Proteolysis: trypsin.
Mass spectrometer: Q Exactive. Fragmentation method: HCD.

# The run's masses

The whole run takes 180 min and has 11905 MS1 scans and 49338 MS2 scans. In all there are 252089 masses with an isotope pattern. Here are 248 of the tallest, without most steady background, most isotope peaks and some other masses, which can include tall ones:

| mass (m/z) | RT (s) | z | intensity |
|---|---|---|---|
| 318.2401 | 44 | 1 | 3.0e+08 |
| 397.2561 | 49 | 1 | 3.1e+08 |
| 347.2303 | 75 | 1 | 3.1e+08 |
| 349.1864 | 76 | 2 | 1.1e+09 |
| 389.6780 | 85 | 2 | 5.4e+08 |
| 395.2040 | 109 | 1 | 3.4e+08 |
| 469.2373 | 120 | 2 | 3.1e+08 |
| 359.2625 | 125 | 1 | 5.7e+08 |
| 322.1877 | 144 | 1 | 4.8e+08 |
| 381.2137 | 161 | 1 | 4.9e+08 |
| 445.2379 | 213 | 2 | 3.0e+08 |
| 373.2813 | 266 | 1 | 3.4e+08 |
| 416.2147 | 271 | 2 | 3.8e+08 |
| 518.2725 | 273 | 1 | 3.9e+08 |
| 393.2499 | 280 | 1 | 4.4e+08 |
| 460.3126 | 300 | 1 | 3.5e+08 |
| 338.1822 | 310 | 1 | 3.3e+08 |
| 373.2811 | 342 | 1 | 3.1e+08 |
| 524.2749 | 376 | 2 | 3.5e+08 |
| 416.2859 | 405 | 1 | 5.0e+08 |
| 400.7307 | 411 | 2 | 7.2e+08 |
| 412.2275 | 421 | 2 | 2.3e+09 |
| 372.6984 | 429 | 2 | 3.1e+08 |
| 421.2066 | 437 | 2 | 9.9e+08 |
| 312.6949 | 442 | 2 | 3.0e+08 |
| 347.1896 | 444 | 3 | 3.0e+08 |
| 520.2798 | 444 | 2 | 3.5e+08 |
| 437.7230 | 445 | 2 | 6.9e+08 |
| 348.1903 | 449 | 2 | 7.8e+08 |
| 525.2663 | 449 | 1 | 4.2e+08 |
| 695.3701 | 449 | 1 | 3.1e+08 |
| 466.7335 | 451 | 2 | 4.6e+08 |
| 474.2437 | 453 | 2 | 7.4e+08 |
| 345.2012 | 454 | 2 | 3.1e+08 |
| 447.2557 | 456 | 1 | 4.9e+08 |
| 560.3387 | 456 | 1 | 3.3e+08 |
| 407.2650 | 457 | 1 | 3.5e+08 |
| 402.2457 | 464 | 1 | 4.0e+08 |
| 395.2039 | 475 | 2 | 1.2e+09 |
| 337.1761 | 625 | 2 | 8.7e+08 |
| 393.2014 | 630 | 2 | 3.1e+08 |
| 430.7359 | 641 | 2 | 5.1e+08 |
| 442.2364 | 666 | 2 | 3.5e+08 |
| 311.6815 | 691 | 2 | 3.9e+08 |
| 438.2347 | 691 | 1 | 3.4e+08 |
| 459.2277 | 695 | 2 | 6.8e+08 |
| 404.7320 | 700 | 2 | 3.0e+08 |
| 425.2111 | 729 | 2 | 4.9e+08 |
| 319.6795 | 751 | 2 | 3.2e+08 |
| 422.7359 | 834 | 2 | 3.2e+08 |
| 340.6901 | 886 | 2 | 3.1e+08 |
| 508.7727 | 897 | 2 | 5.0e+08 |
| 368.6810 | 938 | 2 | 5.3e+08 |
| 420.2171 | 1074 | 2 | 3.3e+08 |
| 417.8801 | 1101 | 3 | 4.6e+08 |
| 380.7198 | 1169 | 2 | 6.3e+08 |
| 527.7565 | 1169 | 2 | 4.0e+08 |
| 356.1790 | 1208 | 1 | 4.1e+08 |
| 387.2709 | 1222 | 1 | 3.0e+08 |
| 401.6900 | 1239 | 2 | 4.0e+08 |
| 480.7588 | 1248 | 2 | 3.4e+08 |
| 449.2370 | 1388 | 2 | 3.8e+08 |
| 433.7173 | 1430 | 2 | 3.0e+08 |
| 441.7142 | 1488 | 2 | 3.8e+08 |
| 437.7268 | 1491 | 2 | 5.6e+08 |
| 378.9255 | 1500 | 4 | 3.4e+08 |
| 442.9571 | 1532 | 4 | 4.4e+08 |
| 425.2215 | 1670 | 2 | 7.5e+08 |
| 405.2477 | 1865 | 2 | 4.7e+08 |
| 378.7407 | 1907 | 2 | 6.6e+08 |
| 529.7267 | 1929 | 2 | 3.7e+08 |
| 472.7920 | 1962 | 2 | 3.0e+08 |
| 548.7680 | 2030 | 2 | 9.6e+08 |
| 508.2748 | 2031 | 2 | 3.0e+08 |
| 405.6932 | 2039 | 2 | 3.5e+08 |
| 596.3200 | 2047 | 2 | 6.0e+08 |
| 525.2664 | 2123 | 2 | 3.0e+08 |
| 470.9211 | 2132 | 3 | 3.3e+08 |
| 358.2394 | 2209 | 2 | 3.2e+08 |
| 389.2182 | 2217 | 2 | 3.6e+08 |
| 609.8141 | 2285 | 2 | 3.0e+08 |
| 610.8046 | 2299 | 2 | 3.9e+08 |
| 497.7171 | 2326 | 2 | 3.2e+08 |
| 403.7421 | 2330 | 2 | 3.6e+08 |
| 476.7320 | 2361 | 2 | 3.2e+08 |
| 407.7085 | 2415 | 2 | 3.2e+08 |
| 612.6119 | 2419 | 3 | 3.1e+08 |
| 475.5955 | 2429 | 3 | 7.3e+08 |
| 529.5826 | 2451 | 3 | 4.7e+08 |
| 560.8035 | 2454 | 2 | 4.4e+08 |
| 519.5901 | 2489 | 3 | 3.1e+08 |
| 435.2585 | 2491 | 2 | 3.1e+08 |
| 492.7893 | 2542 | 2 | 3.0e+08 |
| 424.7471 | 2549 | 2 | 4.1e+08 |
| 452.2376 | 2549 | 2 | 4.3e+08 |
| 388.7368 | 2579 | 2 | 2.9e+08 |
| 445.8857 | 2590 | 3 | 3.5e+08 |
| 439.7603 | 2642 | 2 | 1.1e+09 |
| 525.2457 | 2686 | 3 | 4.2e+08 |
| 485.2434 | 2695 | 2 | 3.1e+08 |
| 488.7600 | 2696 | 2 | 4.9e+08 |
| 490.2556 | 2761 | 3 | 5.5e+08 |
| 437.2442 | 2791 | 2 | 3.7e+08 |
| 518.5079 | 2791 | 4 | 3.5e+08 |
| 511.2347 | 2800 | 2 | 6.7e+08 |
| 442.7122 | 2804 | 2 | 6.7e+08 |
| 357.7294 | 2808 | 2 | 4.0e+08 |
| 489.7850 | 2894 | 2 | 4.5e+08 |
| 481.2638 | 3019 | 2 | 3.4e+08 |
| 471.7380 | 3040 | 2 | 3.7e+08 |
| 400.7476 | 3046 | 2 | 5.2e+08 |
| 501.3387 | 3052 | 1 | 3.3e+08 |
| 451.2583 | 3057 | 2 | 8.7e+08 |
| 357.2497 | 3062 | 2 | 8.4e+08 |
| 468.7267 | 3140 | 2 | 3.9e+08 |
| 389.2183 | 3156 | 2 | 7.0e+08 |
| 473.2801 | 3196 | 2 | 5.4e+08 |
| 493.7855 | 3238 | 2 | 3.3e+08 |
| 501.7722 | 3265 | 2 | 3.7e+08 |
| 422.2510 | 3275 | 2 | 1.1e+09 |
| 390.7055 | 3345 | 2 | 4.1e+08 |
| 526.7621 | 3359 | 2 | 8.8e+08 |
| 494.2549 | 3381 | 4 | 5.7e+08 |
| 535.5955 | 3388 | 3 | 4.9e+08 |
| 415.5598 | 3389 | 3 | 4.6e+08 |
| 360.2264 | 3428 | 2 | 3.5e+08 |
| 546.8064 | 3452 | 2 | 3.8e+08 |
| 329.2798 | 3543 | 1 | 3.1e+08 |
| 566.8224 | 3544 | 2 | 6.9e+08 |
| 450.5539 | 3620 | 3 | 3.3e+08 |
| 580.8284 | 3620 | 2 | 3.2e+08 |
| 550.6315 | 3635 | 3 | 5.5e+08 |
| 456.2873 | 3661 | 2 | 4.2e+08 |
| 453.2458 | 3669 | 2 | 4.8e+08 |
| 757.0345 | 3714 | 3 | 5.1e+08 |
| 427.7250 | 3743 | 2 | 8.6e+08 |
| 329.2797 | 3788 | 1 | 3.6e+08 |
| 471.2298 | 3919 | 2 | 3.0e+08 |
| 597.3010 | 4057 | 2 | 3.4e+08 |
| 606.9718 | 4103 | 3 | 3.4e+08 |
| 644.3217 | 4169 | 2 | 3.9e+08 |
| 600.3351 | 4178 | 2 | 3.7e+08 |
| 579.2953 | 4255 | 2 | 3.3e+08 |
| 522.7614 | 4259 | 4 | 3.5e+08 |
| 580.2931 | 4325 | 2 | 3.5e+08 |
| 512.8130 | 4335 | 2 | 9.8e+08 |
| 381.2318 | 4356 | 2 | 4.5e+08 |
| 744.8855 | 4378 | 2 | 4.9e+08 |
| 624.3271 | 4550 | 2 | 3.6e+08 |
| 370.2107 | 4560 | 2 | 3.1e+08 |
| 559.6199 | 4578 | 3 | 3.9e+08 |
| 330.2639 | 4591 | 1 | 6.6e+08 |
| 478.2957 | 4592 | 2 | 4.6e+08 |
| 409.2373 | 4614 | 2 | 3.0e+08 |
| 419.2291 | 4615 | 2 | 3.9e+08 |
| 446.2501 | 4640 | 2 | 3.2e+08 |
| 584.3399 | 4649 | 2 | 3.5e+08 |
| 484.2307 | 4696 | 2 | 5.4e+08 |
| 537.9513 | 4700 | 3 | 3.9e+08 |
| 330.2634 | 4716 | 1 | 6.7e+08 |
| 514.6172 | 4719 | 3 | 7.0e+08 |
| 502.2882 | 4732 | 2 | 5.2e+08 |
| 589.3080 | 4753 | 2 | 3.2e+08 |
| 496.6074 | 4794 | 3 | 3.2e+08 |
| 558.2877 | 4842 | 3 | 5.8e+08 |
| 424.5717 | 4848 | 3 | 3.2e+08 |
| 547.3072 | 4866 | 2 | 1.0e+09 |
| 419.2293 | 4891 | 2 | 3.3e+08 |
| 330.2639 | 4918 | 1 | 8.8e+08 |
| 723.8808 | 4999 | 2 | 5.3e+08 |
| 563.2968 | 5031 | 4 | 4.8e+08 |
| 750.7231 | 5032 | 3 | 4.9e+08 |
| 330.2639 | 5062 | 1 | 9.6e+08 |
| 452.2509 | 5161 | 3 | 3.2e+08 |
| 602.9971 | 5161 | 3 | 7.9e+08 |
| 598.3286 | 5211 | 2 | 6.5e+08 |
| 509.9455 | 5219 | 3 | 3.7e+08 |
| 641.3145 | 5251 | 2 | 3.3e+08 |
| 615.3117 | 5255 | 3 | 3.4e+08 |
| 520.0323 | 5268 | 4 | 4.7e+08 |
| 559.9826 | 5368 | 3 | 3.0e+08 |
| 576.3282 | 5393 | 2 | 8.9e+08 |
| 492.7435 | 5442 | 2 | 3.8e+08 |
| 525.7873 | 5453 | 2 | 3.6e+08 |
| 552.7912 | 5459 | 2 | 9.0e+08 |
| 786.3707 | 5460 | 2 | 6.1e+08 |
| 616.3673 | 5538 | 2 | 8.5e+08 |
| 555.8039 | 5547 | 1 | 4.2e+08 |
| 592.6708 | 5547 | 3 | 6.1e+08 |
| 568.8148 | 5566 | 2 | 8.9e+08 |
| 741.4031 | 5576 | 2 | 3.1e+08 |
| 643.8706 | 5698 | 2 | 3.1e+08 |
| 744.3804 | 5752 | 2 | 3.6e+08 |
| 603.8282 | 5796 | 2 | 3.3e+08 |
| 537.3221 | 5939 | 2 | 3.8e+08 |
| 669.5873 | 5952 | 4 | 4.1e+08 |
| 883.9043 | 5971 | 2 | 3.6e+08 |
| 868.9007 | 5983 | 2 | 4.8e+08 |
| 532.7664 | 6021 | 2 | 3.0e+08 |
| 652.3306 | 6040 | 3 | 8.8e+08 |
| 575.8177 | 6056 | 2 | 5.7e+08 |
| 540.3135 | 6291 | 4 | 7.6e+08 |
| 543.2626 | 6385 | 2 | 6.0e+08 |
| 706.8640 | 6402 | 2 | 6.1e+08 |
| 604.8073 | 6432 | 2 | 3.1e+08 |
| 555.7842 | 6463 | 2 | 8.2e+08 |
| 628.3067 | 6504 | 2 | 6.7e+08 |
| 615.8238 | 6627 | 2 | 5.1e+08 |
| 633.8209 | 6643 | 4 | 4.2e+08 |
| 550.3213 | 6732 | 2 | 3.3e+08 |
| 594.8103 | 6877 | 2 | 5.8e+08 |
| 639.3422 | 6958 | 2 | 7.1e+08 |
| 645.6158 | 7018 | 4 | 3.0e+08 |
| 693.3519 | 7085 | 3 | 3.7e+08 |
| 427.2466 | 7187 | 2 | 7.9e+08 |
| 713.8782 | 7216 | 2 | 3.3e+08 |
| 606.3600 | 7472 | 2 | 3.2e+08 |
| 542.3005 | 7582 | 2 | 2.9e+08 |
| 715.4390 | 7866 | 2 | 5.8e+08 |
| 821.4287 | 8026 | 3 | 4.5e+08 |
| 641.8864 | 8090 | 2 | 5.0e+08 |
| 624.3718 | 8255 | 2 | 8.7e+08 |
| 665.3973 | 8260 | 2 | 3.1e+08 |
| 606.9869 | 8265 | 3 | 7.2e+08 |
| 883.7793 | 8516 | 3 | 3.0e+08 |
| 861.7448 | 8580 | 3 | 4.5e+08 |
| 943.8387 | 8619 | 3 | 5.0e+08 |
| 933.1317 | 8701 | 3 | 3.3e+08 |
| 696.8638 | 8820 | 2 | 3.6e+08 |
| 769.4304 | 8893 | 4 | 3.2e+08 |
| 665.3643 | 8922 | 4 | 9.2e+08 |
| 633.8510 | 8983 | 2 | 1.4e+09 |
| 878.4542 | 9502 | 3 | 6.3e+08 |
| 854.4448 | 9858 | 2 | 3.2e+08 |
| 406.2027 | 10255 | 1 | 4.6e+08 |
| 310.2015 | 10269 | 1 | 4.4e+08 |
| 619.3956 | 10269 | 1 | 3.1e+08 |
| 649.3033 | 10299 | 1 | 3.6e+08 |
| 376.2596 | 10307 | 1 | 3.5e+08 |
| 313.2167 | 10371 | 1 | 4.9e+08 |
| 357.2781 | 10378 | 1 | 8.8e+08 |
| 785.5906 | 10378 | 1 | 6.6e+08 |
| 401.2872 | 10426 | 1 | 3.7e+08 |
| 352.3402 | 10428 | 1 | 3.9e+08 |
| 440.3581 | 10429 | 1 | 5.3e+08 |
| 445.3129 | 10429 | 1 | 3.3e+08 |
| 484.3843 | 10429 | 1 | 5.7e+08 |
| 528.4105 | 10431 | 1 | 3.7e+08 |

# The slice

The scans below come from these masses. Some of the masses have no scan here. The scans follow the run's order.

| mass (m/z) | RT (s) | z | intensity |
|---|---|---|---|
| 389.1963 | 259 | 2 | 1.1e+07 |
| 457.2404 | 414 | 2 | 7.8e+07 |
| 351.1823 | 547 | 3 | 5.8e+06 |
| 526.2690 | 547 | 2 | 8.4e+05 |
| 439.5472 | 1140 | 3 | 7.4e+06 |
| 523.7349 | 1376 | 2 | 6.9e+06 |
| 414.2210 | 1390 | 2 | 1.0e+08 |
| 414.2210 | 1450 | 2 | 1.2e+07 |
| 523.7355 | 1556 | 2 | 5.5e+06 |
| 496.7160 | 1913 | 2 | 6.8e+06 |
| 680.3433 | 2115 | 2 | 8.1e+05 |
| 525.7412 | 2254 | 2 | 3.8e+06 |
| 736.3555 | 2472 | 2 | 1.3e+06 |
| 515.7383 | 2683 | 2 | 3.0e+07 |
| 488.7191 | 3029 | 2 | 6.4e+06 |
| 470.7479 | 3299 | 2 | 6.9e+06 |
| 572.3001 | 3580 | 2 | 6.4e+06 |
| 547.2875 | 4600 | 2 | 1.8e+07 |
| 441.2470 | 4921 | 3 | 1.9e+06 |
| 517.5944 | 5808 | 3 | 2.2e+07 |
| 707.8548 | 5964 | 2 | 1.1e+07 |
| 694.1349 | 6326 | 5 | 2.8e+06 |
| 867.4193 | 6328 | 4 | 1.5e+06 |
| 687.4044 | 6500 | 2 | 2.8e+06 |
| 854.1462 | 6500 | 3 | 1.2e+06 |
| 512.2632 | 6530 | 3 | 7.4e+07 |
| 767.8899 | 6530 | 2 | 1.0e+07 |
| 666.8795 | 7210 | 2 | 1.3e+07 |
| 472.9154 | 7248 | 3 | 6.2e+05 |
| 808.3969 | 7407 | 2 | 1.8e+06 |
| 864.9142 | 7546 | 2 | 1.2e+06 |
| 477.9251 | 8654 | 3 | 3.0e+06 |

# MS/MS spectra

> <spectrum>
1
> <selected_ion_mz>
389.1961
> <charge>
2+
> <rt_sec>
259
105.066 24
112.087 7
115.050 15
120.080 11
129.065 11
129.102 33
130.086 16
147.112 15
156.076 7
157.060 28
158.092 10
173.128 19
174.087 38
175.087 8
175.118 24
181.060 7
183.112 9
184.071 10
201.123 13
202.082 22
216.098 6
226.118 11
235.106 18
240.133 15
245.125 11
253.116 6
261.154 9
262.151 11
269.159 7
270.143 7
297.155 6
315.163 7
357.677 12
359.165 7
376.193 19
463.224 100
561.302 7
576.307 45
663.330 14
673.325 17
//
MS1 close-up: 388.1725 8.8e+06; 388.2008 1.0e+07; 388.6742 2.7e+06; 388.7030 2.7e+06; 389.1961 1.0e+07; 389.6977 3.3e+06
First choice: NSLSNSR
Reliability: 0.99
Interpreted peaks: 112.087 [imm(R-NH3)], 158.092 [y1-NH3], 173.128 [SL-CO internal], 174.087 [a2], 175.118 [y1], 183.112 [SL-H2O internal], 184.071 [b2-H2O], 201.123 [SL internal], 202.082 [b2], 245.125 [y2-NH3], 262.151 [y2], 297.155 [b3-H2O], 315.163 [b3], 359.165 [y3-NH3], 376.193 [y3], 463.224 [y4], 576.307 [y5]

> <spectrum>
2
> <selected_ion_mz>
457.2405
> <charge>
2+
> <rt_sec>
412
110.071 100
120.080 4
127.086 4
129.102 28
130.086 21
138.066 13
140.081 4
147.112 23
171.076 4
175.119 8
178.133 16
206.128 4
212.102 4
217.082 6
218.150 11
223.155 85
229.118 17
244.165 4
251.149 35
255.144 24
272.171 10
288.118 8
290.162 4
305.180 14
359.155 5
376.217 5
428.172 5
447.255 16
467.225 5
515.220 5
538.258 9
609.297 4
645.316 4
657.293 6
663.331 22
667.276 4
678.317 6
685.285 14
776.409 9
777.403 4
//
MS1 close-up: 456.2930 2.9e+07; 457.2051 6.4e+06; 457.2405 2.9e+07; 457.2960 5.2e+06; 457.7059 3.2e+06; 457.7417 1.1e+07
First choice: HITDAASAK
Reliability: 0.99
Interpreted peaks: 110.071 [imm(H)], 129.102 [y1-H2O], 130.086 [y1-NH3], 147.112 [y1], 217.082 [TD internal], 218.150 [y2], 223.155 [a2], 251.149 [b2], 288.118 [TDA internal], 305.180 [y3], 359.155 [TDAA internal], 376.217 [y4], 447.255 [y5], 467.225 [b4], 538.258 [b5], 609.297 [b6], 645.316 [y7-H2O], 663.331 [y7], 678.317 [b7-H2O], 776.409 [y8]

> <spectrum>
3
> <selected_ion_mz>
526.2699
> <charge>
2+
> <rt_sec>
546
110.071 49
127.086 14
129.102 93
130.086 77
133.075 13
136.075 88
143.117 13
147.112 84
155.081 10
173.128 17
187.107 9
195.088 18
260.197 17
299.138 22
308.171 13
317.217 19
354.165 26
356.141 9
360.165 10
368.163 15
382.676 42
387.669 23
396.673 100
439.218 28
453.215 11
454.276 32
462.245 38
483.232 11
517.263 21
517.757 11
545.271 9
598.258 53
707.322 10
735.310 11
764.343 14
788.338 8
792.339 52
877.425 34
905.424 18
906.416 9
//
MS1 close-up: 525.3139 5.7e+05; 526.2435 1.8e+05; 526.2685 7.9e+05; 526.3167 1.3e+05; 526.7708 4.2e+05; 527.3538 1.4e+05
First choice: YYRDHGIK
Reliability: 0.98
Interpreted peaks: 110.071 [imm(H)], 129.102 [y1-H2O], 130.086 [y1-NH3], 136.075 [imm(Y)], 147.112 [y1], 195.088 [HG internal], 260.197 [y2], 299.138 [a2], 308.171 [HGI internal], 317.217 [y3], 368.163 [b5^2+], 387.669 [b6-H2O^2+], 396.673 [b6^2+], 453.215 [b7^2+], 454.276 [y4], 483.232 [b3], 517.263 [precursor-H2O^2+], 517.757 [precursor-NH3^2+], 598.258 [b4], 764.343 [a6], 792.339 [b6], 877.425 [a7], 905.424 [b7]

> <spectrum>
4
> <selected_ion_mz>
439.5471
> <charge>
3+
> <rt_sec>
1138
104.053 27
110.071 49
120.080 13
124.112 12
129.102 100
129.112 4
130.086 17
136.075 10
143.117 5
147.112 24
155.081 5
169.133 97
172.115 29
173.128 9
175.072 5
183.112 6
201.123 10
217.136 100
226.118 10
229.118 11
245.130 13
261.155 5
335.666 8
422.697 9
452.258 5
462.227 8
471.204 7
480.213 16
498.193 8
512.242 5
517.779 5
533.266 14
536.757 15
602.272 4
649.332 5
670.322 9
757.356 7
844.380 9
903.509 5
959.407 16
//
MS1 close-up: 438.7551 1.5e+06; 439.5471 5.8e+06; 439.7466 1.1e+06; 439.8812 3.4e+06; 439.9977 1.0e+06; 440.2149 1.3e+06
First choice: IMIDSSHANSNK
Reliability: 0.99
Interpreted peaks: 104.053 [imm(M)], 110.071 [imm(H)], 129.102 [y1-H2O], 130.086 [y1-NH3], 147.112 [y1], 175.072 [SS internal], 201.123 [ID-CO internal], 217.136 [a2], 229.118 [ID internal], 245.130 [b2], 261.155 [y2], 335.666 [y6^2+], 422.697 [y8^2+], 462.227 [y4], 471.204 [y9-H2O^2+], 480.213 [y9^2+], 533.266 [y5], 536.757 [y10^2+], 602.272 [y11^2+], 670.322 [y6], 757.356 [y7], 844.380 [y8], 959.407 [y9]

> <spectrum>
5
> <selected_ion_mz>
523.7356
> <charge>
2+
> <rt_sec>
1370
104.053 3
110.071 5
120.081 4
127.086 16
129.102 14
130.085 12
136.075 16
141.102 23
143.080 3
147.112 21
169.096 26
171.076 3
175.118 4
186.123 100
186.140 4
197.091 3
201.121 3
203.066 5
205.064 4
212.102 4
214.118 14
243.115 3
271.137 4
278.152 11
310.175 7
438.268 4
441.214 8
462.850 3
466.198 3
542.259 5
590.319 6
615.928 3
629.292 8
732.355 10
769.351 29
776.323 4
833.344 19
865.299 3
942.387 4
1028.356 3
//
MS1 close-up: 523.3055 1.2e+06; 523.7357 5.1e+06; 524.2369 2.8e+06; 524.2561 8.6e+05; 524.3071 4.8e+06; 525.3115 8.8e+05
First choice: NVGM(ox)STYMK
Reliability: 0.99
Interpreted peaks: 104.053 [imm(M)], 129.102 [y1-H2O], 130.085 [y1-NH3], 136.075 [imm(Y)], 147.112 [y1], 186.123 [a2], 197.091 [b2-NH3], 205.064 [GM(ox) internal], 214.118 [b2], 271.137 [b3], 278.152 [y2], 441.214 [y3], 542.259 [y4], 629.292 [y5], 769.351 [y7-CH4SO], 776.323 [y6], 833.344 [y7]

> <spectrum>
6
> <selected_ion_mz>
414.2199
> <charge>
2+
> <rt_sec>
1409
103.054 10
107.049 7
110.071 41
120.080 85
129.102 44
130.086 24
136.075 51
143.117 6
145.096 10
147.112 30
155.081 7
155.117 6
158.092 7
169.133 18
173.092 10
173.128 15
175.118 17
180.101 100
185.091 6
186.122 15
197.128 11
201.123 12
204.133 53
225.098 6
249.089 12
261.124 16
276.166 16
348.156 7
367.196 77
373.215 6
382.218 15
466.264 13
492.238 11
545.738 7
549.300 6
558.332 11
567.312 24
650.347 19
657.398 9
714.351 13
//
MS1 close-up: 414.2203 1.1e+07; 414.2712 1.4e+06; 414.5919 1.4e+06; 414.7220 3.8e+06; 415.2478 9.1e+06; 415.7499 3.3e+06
First choice: LM(ox)TVYGK
Reliability: 0.99
Interpreted peaks: 129.102 [y1-H2O], 130.086 [y1-NH3], 136.075 [imm(Y)], 147.112 [y1], 186.122 [y2-H2O], 197.128 [b2-CH4SO], 204.133 [y2], 261.124 [b2], 348.156 [M(ox)TV internal], 367.196 [y3], 382.218 [precursor-CH4SO^2+], 466.264 [y4], 549.300 [y5-H2O], 567.312 [y5], 650.347 [y6-CH4SO], 714.351 [y6]

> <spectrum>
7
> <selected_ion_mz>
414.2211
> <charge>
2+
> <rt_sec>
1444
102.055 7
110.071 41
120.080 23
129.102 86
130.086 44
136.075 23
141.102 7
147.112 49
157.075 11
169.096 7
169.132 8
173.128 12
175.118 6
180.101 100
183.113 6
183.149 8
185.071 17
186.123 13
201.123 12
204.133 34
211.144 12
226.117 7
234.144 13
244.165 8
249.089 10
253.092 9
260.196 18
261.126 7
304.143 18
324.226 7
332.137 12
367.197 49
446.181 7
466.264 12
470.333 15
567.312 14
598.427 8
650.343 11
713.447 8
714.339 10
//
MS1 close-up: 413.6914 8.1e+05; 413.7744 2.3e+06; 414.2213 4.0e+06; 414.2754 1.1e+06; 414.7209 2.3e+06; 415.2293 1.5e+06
Same precursor as scan 6. The peaks in common include that scan's b2, y1, y2, y3, y4, y5 and y6.
First choice: LM(ox)TVYGK
Reliability: 0.99
Interpreted peaks: 129.102 [y1-H2O], 130.086 [y1-NH3], 136.075 [imm(Y)], 147.112 [y1], 186.123 [y2-H2O], 204.133 [y2], 261.126 [b2], 367.197 [y3], 466.264 [y4], 567.312 [y5], 714.339 [y6]

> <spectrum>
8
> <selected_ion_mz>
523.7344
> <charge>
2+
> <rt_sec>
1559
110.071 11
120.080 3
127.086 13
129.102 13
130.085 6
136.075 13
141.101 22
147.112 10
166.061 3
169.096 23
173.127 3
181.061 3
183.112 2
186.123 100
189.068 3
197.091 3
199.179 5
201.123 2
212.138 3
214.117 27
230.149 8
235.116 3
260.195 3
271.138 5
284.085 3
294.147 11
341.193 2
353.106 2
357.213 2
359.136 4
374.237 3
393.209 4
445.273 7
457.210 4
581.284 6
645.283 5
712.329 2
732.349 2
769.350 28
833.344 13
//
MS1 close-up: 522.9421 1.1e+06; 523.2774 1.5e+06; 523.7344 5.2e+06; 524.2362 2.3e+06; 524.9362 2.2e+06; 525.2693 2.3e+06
The same precursor as scan 5, but 3 min later. A modification may sit on another residue here, which would move the fragments between the two sites. The peaks in common include scan 5's b2, b3, y1 and y7.
First choice: NVGMSTYM(ox)K
Reliability: 0.99
Interpreted peaks: 129.102 [y1-H2O], 130.085 [y1-NH3], 136.075 [imm(Y)], 147.112 [y1], 186.123 [a2], 189.068 [GM internal], 197.091 [b2-NH3], 214.117 [b2], 230.149 [y2-CH4SO], 271.138 [b3], 294.147 [y2], 393.209 [y3-CH4SO], 457.210 [y3], 581.284 [y5-CH4SO], 645.283 [y5], 712.329 [y6-CH4SO], 769.350 [y7-CH4SO], 833.344 [y7]

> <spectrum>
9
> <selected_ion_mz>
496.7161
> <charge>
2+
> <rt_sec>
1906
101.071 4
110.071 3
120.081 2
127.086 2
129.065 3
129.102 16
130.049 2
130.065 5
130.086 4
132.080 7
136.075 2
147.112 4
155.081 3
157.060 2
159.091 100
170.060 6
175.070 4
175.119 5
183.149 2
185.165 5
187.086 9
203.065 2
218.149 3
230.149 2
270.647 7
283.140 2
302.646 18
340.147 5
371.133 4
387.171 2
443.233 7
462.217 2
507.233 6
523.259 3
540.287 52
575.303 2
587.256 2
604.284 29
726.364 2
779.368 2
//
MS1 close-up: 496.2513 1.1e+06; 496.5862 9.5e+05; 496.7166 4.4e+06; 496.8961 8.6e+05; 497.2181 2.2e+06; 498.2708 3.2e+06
First choice: DSWPGQM(ox)R
Reliability: 0.95
Interpreted peaks: 101.071 [imm(Q)], 127.086 [PG-CO internal], 155.081 [PG internal], 159.091 [imm(W)], 175.070 [a2], 175.119 [y1], 203.065 [b2], 270.647 [y5-CH4SO^2+], 283.140 [PGQ internal], 302.646 [y5^2+], 371.133 [b3-H2O], 387.171 [y6-NH3^2+], 443.233 [y4-CH4SO], 507.233 [y4], 540.287 [y5-CH4SO], 587.256 [y5-NH3], 604.284 [y5], 726.364 [y6-CH4SO]

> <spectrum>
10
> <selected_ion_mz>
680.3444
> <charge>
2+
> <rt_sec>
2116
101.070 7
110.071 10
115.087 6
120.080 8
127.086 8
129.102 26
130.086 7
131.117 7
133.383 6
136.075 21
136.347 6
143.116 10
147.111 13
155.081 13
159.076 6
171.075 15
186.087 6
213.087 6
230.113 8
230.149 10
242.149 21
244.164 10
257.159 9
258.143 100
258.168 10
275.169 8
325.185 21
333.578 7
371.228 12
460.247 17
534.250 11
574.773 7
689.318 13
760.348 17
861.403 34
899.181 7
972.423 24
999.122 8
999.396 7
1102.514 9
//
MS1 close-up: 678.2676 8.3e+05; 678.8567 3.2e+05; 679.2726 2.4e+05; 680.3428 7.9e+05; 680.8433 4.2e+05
First choice: SGILQTANDNAQK
Reliability: 0.99
Interpreted peaks: 101.070 [imm(Q)], 129.102 [y1-H2O], 130.086 [y1-NH3], 147.111 [y1], 186.087 [AN internal], 230.113 [QT internal], 230.149 [a3], 242.149 [LQ internal], 257.159 [y2-H2O], 258.143 [b3], 275.169 [y2], 371.228 [b4], 460.247 [y4], 689.318 [y6], 760.348 [y7], 861.403 [y8], 972.423 [y9-NH3]

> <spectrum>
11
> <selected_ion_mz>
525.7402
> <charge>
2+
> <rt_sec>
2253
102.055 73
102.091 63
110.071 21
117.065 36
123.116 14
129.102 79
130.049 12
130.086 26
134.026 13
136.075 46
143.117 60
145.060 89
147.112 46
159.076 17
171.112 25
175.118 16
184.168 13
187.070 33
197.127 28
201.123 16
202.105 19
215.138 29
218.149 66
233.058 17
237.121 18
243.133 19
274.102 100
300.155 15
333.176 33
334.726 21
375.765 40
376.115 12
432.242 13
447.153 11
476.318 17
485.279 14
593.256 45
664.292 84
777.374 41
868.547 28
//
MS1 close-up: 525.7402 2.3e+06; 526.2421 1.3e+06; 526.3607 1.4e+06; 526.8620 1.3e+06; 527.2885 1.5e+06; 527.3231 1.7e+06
First choice: TGDIGVMDDK
Reliability: 0.90
Interpreted peaks: 129.102 [y1-H2O], 130.086 [y1-NH3], 147.112 [y1], 159.076 [b2], 274.102 [b3], 664.292 [y6], 777.374 [y7]

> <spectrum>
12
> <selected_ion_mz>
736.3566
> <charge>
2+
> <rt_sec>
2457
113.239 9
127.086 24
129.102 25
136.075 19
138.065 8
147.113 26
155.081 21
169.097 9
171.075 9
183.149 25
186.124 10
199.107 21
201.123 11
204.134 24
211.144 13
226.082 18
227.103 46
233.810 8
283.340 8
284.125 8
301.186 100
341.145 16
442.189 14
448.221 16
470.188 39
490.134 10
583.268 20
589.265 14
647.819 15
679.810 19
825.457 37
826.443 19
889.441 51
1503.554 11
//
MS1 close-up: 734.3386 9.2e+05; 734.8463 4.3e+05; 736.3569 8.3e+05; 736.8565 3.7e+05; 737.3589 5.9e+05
First choice: IPENEPGSSIM(ox)PGK
Reliability: 0.60
Also possible: LPENEPGSSIM(ox)PGK [0.40]
Interpreted peaks (best match): 127.086 [PG-CO internal], 129.102 [y1-H2O], 147.113 [y1], 155.081 [PG internal], 183.149 [a2], 186.124 [y2-H2O], 199.107 [PE-CO internal], 201.123 [SI internal], 204.134 [y2], 211.144 [b2], 227.103 [PE internal], 284.125 [EPG internal], 301.186 [y3], 341.145 [PEN internal], 448.221 [y4], 470.188 [PENE internal], 583.268 [b5], 589.265 [PGSSIM(ox) internal], 647.819 [y13-CH4SO^2+], 679.810 [y13^2+], 889.441 [y9]

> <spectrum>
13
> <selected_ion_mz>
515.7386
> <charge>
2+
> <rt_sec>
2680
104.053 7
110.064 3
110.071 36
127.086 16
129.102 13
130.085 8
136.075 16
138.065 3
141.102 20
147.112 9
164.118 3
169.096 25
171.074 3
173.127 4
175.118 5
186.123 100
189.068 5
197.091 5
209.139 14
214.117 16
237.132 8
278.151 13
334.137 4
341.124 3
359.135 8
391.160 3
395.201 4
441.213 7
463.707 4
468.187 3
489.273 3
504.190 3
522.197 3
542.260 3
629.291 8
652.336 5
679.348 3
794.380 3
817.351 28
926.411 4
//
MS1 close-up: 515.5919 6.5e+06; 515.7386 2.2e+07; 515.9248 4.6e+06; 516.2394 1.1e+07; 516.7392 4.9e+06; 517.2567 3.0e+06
Against scan 8, this peptide measures about 15.99 Da lighter. Shared peaks include scan 8's b2 and y1. Moved by the same mass: that scan's y2 to 278.151, y3 to 441.213, y5 to 629.291, y7 to 817.351.
First choice: NVGMSTYMK
Reliability: 0.99
Interpreted peaks: 104.053 [imm(M)], 129.102 [y1-H2O], 130.085 [y1-NH3], 136.075 [imm(Y)], 147.112 [y1], 186.123 [a2], 189.068 [GM internal], 197.091 [b2-NH3], 214.117 [b2], 278.151 [y2], 441.213 [y3], 542.260 [y4], 629.291 [y5], 817.351 [y7]

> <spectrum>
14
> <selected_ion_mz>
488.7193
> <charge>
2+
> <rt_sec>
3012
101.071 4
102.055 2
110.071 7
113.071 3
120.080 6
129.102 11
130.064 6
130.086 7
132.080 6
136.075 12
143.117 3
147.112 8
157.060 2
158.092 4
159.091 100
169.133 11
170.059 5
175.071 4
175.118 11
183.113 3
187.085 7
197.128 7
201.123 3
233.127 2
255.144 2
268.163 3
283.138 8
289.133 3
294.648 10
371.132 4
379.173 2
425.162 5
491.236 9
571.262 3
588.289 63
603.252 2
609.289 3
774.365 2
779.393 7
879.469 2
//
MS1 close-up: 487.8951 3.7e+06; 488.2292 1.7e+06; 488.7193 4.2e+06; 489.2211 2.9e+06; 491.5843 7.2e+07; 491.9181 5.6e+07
Compared with scan 9, this peptide measures about 15.99 Da lighter. The peaks in common include scan 9's y1. Moved by the same mass, divided by the ion's charge: scan 9's y4 to 491.236, y5 to 588.289, y5^2+ to 294.648.
First choice: DSWPGQMR
Reliability: 0.98
Interpreted peaks: 101.071 [imm(Q)], 158.092 [y1-NH3], 159.091 [imm(W)], 175.071 [a2], 175.118 [y1], 283.138 [PGQ internal], 289.133 [y2-NH3], 294.648 [y5^2+], 371.132 [b3-H2O], 379.173 [y6-NH3^2+], 491.236 [y4], 571.262 [y5-NH3], 588.289 [y5], 774.365 [y6]

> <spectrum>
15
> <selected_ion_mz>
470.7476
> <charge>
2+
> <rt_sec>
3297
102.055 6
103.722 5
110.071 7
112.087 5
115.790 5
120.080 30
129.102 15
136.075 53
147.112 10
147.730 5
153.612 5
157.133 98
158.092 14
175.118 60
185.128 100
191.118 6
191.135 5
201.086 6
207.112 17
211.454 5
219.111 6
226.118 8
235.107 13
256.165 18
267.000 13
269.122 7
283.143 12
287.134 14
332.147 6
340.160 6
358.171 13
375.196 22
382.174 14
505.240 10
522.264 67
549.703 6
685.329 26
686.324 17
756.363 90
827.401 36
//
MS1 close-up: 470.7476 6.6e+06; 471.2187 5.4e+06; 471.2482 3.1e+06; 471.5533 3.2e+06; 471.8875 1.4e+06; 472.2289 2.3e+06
First choice: LAAYFAER
Reliability: 0.99
Interpreted peaks: 102.055 [imm(E)], 112.087 [imm(R-NH3)], 120.080 [imm(F)], 136.075 [imm(Y)], 157.133 [a2], 158.092 [y1-NH3], 175.118 [y1], 185.128 [b2], 191.118 [FA-CO internal], 201.086 [AE internal], 207.112 [AY-CO internal], 219.111 [FA internal], 235.107 [AY internal], 256.165 [b3], 287.134 [y2-NH3], 358.171 [y3-NH3], 375.196 [y3], 382.174 [AYF internal], 505.240 [y4-NH3], 522.264 [y4], 685.329 [y5], 756.363 [y6], 827.401 [y7]

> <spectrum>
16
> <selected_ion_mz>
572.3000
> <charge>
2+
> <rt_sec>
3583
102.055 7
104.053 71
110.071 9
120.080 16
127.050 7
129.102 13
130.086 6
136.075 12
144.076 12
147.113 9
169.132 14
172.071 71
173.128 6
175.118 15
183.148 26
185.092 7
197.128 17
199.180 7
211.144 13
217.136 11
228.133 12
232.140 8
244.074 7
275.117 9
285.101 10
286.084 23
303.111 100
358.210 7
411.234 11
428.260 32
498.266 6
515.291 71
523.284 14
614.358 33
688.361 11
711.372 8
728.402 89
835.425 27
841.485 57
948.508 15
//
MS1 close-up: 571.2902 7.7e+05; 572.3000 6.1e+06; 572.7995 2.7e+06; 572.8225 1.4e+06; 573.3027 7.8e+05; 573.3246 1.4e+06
First choice: NGMINVSPVGR
Reliability: 0.99
Interpreted peaks: 104.053 [imm(M)], 144.076 [a2], 169.132 [PV-CO internal], 172.071 [b2], 175.118 [y1], 185.092 [SP internal], 197.128 [PV internal], 228.133 [IN internal], 232.140 [y2], 275.117 [a3], 285.101 [b3-H2O], 286.084 [b3-NH3], 303.111 [b3], 411.234 [y4-NH3], 428.260 [y4], 498.266 [y5-NH3], 515.291 [y5], 614.358 [y6], 711.372 [y7-NH3], 728.402 [y7], 841.485 [y8]

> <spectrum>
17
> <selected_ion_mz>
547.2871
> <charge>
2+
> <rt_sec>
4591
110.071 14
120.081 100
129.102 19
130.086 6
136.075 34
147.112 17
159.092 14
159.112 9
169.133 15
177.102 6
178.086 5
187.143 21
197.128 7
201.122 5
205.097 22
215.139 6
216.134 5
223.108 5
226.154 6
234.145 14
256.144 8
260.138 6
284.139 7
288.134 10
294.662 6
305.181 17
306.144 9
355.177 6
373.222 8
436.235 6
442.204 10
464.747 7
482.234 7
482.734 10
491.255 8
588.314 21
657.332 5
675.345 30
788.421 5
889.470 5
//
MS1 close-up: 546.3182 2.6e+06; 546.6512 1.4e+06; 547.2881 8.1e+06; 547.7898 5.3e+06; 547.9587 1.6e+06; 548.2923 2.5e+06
First choice: FGTISPWASK
Reliability: 0.99
Interpreted peaks: 120.081 [imm(F)], 129.102 [y1-H2O], 130.086 [y1-NH3], 147.112 [y1], 159.092 [imm(W)], 177.102 [a2], 187.143 [TI-CO internal], 197.128 [TI-H2O internal], 201.122 [IS internal], 205.097 [b2], 215.139 [TI internal], 216.134 [y2-H2O], 234.145 [y2], 256.144 [PW-CO internal], 284.139 [PW internal], 288.134 [b3-H2O], 294.662 [y5^2+], 305.181 [y3], 306.144 [b3], 355.177 [PWA internal], 436.235 [y8-H2O^2+], 464.747 [y9-H2O^2+], 491.255 [y4], 588.314 [y5], 657.332 [y6-H2O], 675.345 [y6], 889.470 [y8]

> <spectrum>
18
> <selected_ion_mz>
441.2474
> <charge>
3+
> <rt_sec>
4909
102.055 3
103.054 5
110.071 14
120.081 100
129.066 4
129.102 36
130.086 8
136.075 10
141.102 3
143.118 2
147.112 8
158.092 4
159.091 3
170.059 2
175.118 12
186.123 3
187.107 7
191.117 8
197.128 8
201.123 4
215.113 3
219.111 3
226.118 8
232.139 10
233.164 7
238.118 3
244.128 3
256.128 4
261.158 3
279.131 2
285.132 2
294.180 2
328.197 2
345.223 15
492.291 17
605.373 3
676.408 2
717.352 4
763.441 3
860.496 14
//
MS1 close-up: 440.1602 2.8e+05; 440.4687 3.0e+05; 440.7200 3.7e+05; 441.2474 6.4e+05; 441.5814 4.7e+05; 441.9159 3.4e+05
First choice: FADKPSALFLGR
Reliability: 0.99
Interpreted peaks: 120.081 [imm(F)], 158.092 [y1-NH3], 175.118 [y1], 191.117 [a2], 215.113 [y2-NH3], 219.111 [b2], 232.139 [y2], 233.164 [LF-CO internal], 238.118 [PSA-H2O internal], 244.128 [DK internal], 256.128 [PSA internal], 261.158 [LF internal], 328.197 [y3-NH3], 345.223 [y3], 492.291 [y4], 605.373 [y5], 676.408 [y6], 717.352 [b7], 763.441 [y7], 860.496 [y8]

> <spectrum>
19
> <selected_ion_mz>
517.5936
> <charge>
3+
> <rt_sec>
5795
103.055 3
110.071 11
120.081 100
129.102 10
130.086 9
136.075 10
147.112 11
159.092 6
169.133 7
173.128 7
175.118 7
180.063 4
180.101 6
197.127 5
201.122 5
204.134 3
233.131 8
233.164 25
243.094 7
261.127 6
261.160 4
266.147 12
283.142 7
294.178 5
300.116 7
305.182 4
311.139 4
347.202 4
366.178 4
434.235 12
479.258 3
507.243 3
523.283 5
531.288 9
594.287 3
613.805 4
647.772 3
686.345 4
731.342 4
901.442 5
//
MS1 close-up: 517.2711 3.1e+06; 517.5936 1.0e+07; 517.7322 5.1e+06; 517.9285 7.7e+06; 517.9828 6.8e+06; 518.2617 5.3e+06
First choice: FLM(ox)LEGLHDNAFK
Reliability: 0.99
Interpreted peaks: 110.071 [imm(H)], 120.081 [imm(F)], 129.102 [y1-H2O], 130.086 [y1-NH3], 147.112 [y1], 233.131 [LM(ox)-CO internal], 233.164 [a2], 261.127 [LM(ox) internal], 261.160 [b2], 294.178 [y2], 366.178 [y6^2+], 479.258 [y4], 507.243 [y9-NH3^2+], 594.287 [y5], 731.342 [y6], 901.442 [y8]

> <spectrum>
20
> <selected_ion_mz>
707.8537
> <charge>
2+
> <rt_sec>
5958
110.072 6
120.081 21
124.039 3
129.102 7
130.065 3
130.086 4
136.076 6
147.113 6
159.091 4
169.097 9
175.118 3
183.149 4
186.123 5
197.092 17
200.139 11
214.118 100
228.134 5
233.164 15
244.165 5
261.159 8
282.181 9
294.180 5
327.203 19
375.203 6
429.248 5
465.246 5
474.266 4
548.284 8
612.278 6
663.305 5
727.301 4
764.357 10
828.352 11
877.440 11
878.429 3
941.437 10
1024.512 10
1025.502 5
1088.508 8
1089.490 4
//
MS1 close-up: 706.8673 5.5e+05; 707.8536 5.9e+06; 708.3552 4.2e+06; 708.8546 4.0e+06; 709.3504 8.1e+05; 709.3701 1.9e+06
First choice: VNIFLTDM(ox)GNFK
Reliability: 0.99
Interpreted peaks: 120.081 [imm(F)], 129.102 [y1-H2O], 130.086 [y1-NH3], 147.113 [y1], 186.123 [a2], 197.092 [b2-NH3], 200.139 [NI-CO internal], 214.118 [b2], 228.134 [NI internal], 233.164 [IF-CO internal], 261.159 [IF internal], 294.180 [y2], 327.203 [b3], 375.203 [NIF internal], 465.246 [y4], 474.266 [b4], 548.284 [y5-CH4SO], 612.278 [y5], 663.305 [y6-CH4SO], 727.301 [y6], 764.357 [y7-CH4SO], 828.352 [y7], 877.440 [y8-CH4SO], 941.437 [y8], 1024.512 [y9-CH4SO], 1088.508 [y9]

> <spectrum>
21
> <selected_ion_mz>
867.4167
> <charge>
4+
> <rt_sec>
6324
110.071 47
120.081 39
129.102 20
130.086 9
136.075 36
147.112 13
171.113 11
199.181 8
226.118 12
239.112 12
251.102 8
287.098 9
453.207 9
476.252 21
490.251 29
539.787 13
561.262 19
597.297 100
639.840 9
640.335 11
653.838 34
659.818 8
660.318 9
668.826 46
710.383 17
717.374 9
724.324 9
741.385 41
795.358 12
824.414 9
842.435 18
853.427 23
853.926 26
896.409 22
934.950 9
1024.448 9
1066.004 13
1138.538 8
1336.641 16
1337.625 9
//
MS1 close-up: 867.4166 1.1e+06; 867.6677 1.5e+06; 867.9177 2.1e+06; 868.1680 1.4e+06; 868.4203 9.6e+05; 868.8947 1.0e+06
First choice: LRDIQDTHVDLLGNDYFDPTGK(cam)TAYGANGDK
Reliability: 0.70
Interpreted peaks: 110.071 [imm(H)], 120.081 [imm(F)], 129.102 [y1-H2O], 130.086 [y1-NH3], 136.075 [imm(Y)], 147.112 [y1], 171.113 [LG internal], 239.112 [TH internal], 287.098 [GND internal], 453.207 [DTHV internal], 490.251 [b8^2+], 539.787 [b9^2+], 561.262 [y6], 597.297 [b10^2+], 653.838 [b11^2+], 659.818 [y13-H2O^2+], 660.318 [y13-NH3^2+], 668.826 [y13^2+], 710.383 [b12^2+], 724.324 [y7], 741.385 [b6], 795.358 [y8], 842.435 [b7], 853.427 [b15^2+], 853.926 [b15^2+ 13C], 896.409 [y9], 934.950 [b16^2+], 1024.448 [y19^2+], 1066.004 [b18^2+], 1138.538 [y11], 1336.641 [y13]

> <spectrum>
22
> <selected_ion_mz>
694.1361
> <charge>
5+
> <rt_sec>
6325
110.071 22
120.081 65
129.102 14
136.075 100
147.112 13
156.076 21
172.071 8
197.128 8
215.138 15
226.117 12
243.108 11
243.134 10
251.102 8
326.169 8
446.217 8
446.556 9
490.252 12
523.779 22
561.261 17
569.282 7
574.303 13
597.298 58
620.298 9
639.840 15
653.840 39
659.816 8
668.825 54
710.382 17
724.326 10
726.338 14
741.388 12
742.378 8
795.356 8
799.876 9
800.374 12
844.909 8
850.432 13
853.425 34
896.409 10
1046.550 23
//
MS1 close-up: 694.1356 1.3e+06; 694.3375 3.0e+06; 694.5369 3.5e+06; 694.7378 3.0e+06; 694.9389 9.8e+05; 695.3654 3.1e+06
First choice: LRDIQDTHVDLLGNDYFDPTGK(cam)TAYGANGDK
Reliability: 0.70
Interpreted peaks: 110.071 [imm(H)], 120.081 [imm(F)], 129.102 [y1-H2O], 136.075 [imm(Y)], 147.112 [y1], 172.071 [GN internal], 243.108 [GAN internal], 446.217 [y13^3+], 446.556 [y13^3+ 13C], 490.252 [b8^2+], 561.261 [y6], 569.282 [b15^3+], 597.298 [b10^2+], 620.298 [y12^2+], 653.840 [b11^2+], 659.816 [y13-H2O^2+], 668.825 [y13^2+], 710.382 [b12^2+], 724.326 [y7], 726.338 [y14^2+], 741.388 [b6], 795.356 [y8], 799.876 [y15^2+], 800.374 [y15^2+ 13C], 844.909 [b15-NH3^2+], 853.425 [b15^2+], 896.409 [y9]

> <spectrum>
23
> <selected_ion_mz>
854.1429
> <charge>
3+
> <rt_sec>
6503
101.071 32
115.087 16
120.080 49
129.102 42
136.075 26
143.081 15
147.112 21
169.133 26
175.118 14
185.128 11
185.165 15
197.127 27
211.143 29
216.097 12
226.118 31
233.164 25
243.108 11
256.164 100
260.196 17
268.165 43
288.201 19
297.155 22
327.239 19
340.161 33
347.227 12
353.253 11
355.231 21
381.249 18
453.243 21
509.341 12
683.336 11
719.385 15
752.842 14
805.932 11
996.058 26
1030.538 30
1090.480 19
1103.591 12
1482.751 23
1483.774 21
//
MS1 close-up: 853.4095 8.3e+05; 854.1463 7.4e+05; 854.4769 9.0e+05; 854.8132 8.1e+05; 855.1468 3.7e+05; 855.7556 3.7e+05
First choice: AALVSQPVALKPNQLPVDASDVSLK
Reliability: 0.90
Interpreted peaks: 101.071 [imm(Q)], 115.087 [a2], 129.102 [y1-H2O], 143.081 [b2], 147.112 [y1], 256.164 [b3], 260.196 [y2], 268.165 [PVA internal], 327.239 [a4], 340.161 [PNQ internal], 347.227 [y3], 355.231 [b4], 381.249 [PVAL internal], 453.243 [PNQL internal], 509.341 [PVALK internal], 719.385 [y7], 805.932 [y15^2+], 996.058 [y19^2+], 1030.538 [y10], 1103.591 [y21^2+]

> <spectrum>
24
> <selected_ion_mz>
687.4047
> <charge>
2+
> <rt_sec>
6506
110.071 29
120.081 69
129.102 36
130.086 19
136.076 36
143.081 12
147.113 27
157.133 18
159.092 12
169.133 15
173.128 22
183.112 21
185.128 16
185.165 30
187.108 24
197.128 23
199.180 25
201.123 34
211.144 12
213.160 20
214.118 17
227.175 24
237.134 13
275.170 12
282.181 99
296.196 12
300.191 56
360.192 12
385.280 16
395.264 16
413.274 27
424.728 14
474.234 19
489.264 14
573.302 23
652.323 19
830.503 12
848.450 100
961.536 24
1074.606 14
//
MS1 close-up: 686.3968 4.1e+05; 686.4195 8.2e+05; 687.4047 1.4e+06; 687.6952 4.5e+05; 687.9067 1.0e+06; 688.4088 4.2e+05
First choice: ISVILPVYNVEK
Reliability: 0.99
Interpreted peaks: 129.102 [y1-H2O], 130.086 [y1-NH3], 136.076 [imm(Y)], 147.113 [y1], 169.133 [PV-CO internal], 173.128 [a2], 183.112 [b2-H2O], 185.165 [VI-CO internal], 187.108 [SV internal], 197.128 [PV internal], 199.180 [IL-CO internal], 201.123 [b2], 211.144 [LP internal], 213.160 [VI internal], 214.118 [NV internal], 227.175 [IL internal], 282.181 [b3-H2O], 300.191 [b3], 360.192 [PVY internal], 385.280 [a4], 395.264 [b4-H2O], 413.274 [b4], 424.728 [y7^2+], 474.234 [PVYN internal], 489.264 [y4], 573.302 [PVYNV internal], 652.323 [y5], 848.450 [y7], 961.536 [y8], 1074.606 [y9]

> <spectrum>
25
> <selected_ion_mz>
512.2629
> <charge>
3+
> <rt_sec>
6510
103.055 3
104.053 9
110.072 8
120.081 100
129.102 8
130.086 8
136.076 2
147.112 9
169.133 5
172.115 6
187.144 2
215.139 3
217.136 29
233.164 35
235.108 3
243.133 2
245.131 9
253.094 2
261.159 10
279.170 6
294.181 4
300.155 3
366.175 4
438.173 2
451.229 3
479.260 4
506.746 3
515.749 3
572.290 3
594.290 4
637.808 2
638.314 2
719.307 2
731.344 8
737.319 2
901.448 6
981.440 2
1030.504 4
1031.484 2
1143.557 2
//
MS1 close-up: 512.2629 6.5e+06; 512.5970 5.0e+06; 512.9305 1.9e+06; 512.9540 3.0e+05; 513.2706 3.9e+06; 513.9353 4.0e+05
Relative to scan 19, this peptide measures about 15.99 Da lighter. Recurring here: that scan's b2, y1, y2, y4, y5, y6, y6^2+ and y8.
First choice: FLMLEGLHDNAFK
Reliability: 0.99
Interpreted peaks: 104.053 [imm(M)], 110.072 [imm(H)], 120.081 [imm(F)], 129.102 [y1-H2O], 130.086 [y1-NH3], 147.112 [y1], 215.139 [LE-CO internal], 217.136 [LM-CO internal], 233.164 [a2], 243.133 [LE internal], 245.131 [LM internal], 253.094 [HD internal], 261.159 [b2], 294.181 [y2], 300.155 [LEG internal], 366.175 [y6^2+], 438.173 [HDNA internal], 451.229 [y8^2+], 479.260 [y4], 506.746 [y9-H2O^2+], 515.749 [y9^2+], 572.290 [y10^2+], 594.290 [y5], 637.808 [y11^2+], 638.314 [y11^2+ 13C], 731.344 [y6], 901.448 [y8]

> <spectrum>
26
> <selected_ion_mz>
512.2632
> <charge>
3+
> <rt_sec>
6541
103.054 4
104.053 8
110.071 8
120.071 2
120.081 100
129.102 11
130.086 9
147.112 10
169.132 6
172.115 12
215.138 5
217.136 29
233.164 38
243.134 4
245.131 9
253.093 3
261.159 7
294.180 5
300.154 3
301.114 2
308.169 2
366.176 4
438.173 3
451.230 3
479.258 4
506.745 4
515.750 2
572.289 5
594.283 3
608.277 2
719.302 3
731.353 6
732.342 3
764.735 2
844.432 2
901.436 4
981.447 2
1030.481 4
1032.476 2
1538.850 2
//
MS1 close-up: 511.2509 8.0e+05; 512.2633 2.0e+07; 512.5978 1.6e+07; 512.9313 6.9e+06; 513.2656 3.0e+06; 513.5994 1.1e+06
The same precursor as scan 25. Shared peaks include that scan's y4, y5, y6, y6^2+, y8, y8^2+, y9^2+ and y10^2+.
First choice: FLMLEGLHDNAFK
Reliability: 0.99
Interpreted peaks: 104.053 [imm(M)], 110.071 [imm(H)], 120.081 [imm(F)], 129.102 [y1-H2O], 130.086 [y1-NH3], 147.112 [y1], 215.138 [LE-CO internal], 217.136 [LM-CO internal], 233.164 [a2], 243.134 [LE internal], 245.131 [LM internal], 253.093 [HD internal], 261.159 [b2], 294.180 [y2], 300.154 [LEG internal], 301.114 [DNA internal], 308.169 [GLH internal], 366.176 [y6^2+], 438.173 [HDNA internal], 451.230 [y8^2+], 479.258 [y4], 506.745 [y9-H2O^2+], 515.750 [y9^2+], 572.289 [y10^2+], 594.283 [y5], 731.353 [y6], 844.432 [y7], 901.436 [y8], 1030.481 [y9]

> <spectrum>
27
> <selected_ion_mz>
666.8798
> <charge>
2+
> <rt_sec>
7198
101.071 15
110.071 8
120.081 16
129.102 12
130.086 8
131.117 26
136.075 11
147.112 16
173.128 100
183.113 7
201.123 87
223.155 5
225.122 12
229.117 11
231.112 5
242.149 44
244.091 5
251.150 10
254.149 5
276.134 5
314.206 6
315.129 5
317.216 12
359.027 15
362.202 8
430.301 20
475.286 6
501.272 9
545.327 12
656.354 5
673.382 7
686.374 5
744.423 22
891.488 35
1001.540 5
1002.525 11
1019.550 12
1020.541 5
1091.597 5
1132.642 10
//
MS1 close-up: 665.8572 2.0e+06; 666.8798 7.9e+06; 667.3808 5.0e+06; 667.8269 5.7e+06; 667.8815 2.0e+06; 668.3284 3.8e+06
First choice: TVIQFAQDLGIK
Reliability: 0.99
Interpreted peaks: 101.071 [imm(Q)], 120.081 [imm(F)], 129.102 [y1-H2O], 130.086 [y1-NH3], 147.112 [y1], 173.128 [a2], 183.113 [b2-H2O], 201.123 [b2], 229.117 [DL internal], 242.149 [IQ internal], 244.091 [QD internal], 276.134 [QF internal], 314.206 [b3], 315.129 [AQD internal], 317.216 [y3], 430.301 [y4], 501.272 [y9-H2O^2+], 545.327 [y5], 656.354 [y6-NH3], 673.382 [y6], 744.423 [y7], 891.488 [y8], 1001.540 [y9-H2O], 1002.525 [y9-NH3], 1019.550 [y9]

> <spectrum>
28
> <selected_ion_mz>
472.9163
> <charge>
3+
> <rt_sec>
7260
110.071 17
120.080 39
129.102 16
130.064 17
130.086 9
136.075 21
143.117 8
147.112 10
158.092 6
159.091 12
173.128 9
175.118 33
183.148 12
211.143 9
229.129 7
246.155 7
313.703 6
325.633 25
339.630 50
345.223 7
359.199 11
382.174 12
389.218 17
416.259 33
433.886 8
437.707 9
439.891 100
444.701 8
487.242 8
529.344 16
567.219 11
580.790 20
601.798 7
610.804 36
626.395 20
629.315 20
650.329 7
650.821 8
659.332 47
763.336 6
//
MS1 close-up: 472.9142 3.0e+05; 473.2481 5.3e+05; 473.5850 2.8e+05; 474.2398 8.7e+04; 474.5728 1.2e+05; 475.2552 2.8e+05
First choice: VPGAWEIPLAVAR + a calcium ion in place of two protons (+37.947 Da) (site open)
Reliability: 0.90
Interpreted peaks: 158.092 [y1-NH3], 159.091 [imm(W)], 175.118 [y1], 229.129 [y2-NH3], 246.155 [y2], 313.703 [y6^2+], 345.223 [y3], 416.259 [y4], 439.891 [y12^3+], 529.344 [y5], 601.798 [y11-H2O^2+], 610.804 [y11^2+], 626.395 [y6], 650.329 [y12-H2O^2+], 650.821 [y12-NH3^2+], 659.332 [y12^2+]

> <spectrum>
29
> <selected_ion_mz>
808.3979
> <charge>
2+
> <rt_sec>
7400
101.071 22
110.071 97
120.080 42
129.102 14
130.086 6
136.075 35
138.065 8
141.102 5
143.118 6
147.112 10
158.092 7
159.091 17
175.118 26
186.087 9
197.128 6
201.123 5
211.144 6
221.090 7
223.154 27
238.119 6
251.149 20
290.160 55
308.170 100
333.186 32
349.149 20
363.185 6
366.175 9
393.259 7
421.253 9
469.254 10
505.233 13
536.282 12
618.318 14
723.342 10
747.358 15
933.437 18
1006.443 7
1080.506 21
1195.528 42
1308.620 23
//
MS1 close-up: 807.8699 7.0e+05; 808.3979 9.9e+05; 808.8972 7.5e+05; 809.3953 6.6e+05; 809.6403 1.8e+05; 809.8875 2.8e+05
First choice: unknown

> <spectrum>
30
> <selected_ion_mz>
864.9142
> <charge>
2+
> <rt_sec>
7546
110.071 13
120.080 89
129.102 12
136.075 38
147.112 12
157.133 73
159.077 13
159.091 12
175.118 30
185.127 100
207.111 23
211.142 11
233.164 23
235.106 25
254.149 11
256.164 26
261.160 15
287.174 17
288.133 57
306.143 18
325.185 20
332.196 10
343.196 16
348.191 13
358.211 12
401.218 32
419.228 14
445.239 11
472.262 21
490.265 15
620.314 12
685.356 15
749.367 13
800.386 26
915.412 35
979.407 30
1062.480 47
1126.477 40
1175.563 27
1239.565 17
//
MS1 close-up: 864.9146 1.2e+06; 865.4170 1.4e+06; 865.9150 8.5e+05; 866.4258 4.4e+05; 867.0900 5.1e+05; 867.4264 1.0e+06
First choice: ALASFLFDDENAM(ox)IR
Reliability: 0.99
Interpreted peaks: 120.080 [imm(F)], 157.133 [a2], 159.077 [AS internal], 175.118 [y1], 185.127 [b2], 207.111 [SF-CO internal], 233.164 [FL-CO internal], 235.106 [SF internal], 256.164 [b3], 261.160 [FL internal], 288.133 [ASF-H2O internal], 306.143 [ASF internal], 325.185 [b4-H2O], 343.196 [b4], 348.191 [SFL internal], 419.228 [LASF internal], 490.265 [b5], 620.314 [y5], 685.356 [y6-CH4SO], 800.386 [y7-CH4SO], 915.412 [y8-CH4SO], 979.407 [y8], 1062.480 [y9-CH4SO], 1126.477 [y9], 1175.563 [y10-CH4SO], 1239.565 [y10]

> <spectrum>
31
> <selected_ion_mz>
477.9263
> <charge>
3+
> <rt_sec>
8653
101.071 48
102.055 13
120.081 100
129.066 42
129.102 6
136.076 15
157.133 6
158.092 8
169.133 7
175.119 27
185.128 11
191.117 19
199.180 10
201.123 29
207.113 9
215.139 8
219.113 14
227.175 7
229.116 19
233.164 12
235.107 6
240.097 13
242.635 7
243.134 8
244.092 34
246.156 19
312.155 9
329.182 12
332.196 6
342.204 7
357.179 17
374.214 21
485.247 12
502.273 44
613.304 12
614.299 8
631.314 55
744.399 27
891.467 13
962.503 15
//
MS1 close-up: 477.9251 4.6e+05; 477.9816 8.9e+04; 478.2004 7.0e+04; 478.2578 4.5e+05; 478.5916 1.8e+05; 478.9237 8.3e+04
First choice: GADLIAFLEQQAR
Reliability: 0.99
Interpreted peaks: 101.071 [a2], 102.055 [imm(E)], 120.081 [imm(F)], 129.066 [b2], 157.133 [IA-CO internal], 158.092 [y1-NH3], 175.119 [y1], 185.128 [IA internal], 191.117 [AF-CO internal], 199.180 [LI-CO internal], 201.123 [DL-CO internal], 215.139 [LE-CO internal], 219.113 [AF internal], 227.175 [LI internal], 229.116 [DL internal], 243.134 [LE internal], 244.092 [b3], 246.156 [y2], 329.182 [a4], 332.196 [IAF internal], 342.204 [DLI internal], 357.179 [b4], 374.214 [y3], 485.247 [y4-NH3], 502.273 [y4], 613.304 [y5-H2O], 631.314 [y5], 744.399 [y6], 891.467 [y7], 962.503 [y8]

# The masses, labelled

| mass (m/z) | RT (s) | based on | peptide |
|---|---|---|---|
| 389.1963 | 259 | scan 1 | NSLSNSR |
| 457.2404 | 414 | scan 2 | HITDAASAK |
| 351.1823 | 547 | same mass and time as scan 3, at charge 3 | YYRDHGIK |
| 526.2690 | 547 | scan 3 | YYRDHGIK |
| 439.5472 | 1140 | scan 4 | IMIDSSHANSNK |
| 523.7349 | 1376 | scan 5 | NVGM(ox)STYMK |
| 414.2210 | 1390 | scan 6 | LM(ox)TVYGK |
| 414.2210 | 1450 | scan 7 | LM(ox)TVYGK |
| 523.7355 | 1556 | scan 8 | NVGMSTYM(ox)K |
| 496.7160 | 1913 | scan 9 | DSWPGQM(ox)R |
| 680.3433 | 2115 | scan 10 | SGILQTANDNAQK |
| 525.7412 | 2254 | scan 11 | TGDIGVMDDK |
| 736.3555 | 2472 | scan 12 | IPENEPGSSIM(ox)PGK (I or L uncertain) |
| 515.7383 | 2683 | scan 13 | NVGMSTYMK |
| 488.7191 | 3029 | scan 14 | DSWPGQMR |
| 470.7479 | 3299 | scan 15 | LAAYFAER |
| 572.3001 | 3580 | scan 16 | NGMINVSPVGR |
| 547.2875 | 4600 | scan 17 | FGTISPWASK |
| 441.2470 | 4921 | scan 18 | FADKPSALFLGR |
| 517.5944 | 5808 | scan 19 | FLM(ox)LEGLHDNAFK |
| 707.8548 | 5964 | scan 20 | VNIFLTDM(ox)GNFK |
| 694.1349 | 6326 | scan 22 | LRDIQDTHVDLLGNDYFDPTGK(cam)TAYGANGDK (uncertain) |
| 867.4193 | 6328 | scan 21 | LRDIQDTHVDLLGNDYFDPTGK(cam)TAYGANGDK (uncertain) |
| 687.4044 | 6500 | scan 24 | ISVILPVYNVEK |
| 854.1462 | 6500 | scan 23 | AALVSQPVALKPNQLPVDASDVSLK |
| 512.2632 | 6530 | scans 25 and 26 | FLMLEGLHDNAFK |
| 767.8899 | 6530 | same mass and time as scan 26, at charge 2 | FLMLEGLHDNAFK |
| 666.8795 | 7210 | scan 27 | TVIQFAQDLGIK |
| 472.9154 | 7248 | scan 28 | VPGAWEIPLAVAR and a calcium ion in place of two protons (+37.947 Da), position not fixed by the fragments |
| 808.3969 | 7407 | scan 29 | unlabelled |
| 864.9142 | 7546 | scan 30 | ALASFLFDDENAM(ox)IR |
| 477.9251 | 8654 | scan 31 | GADLIAFLEQQAR |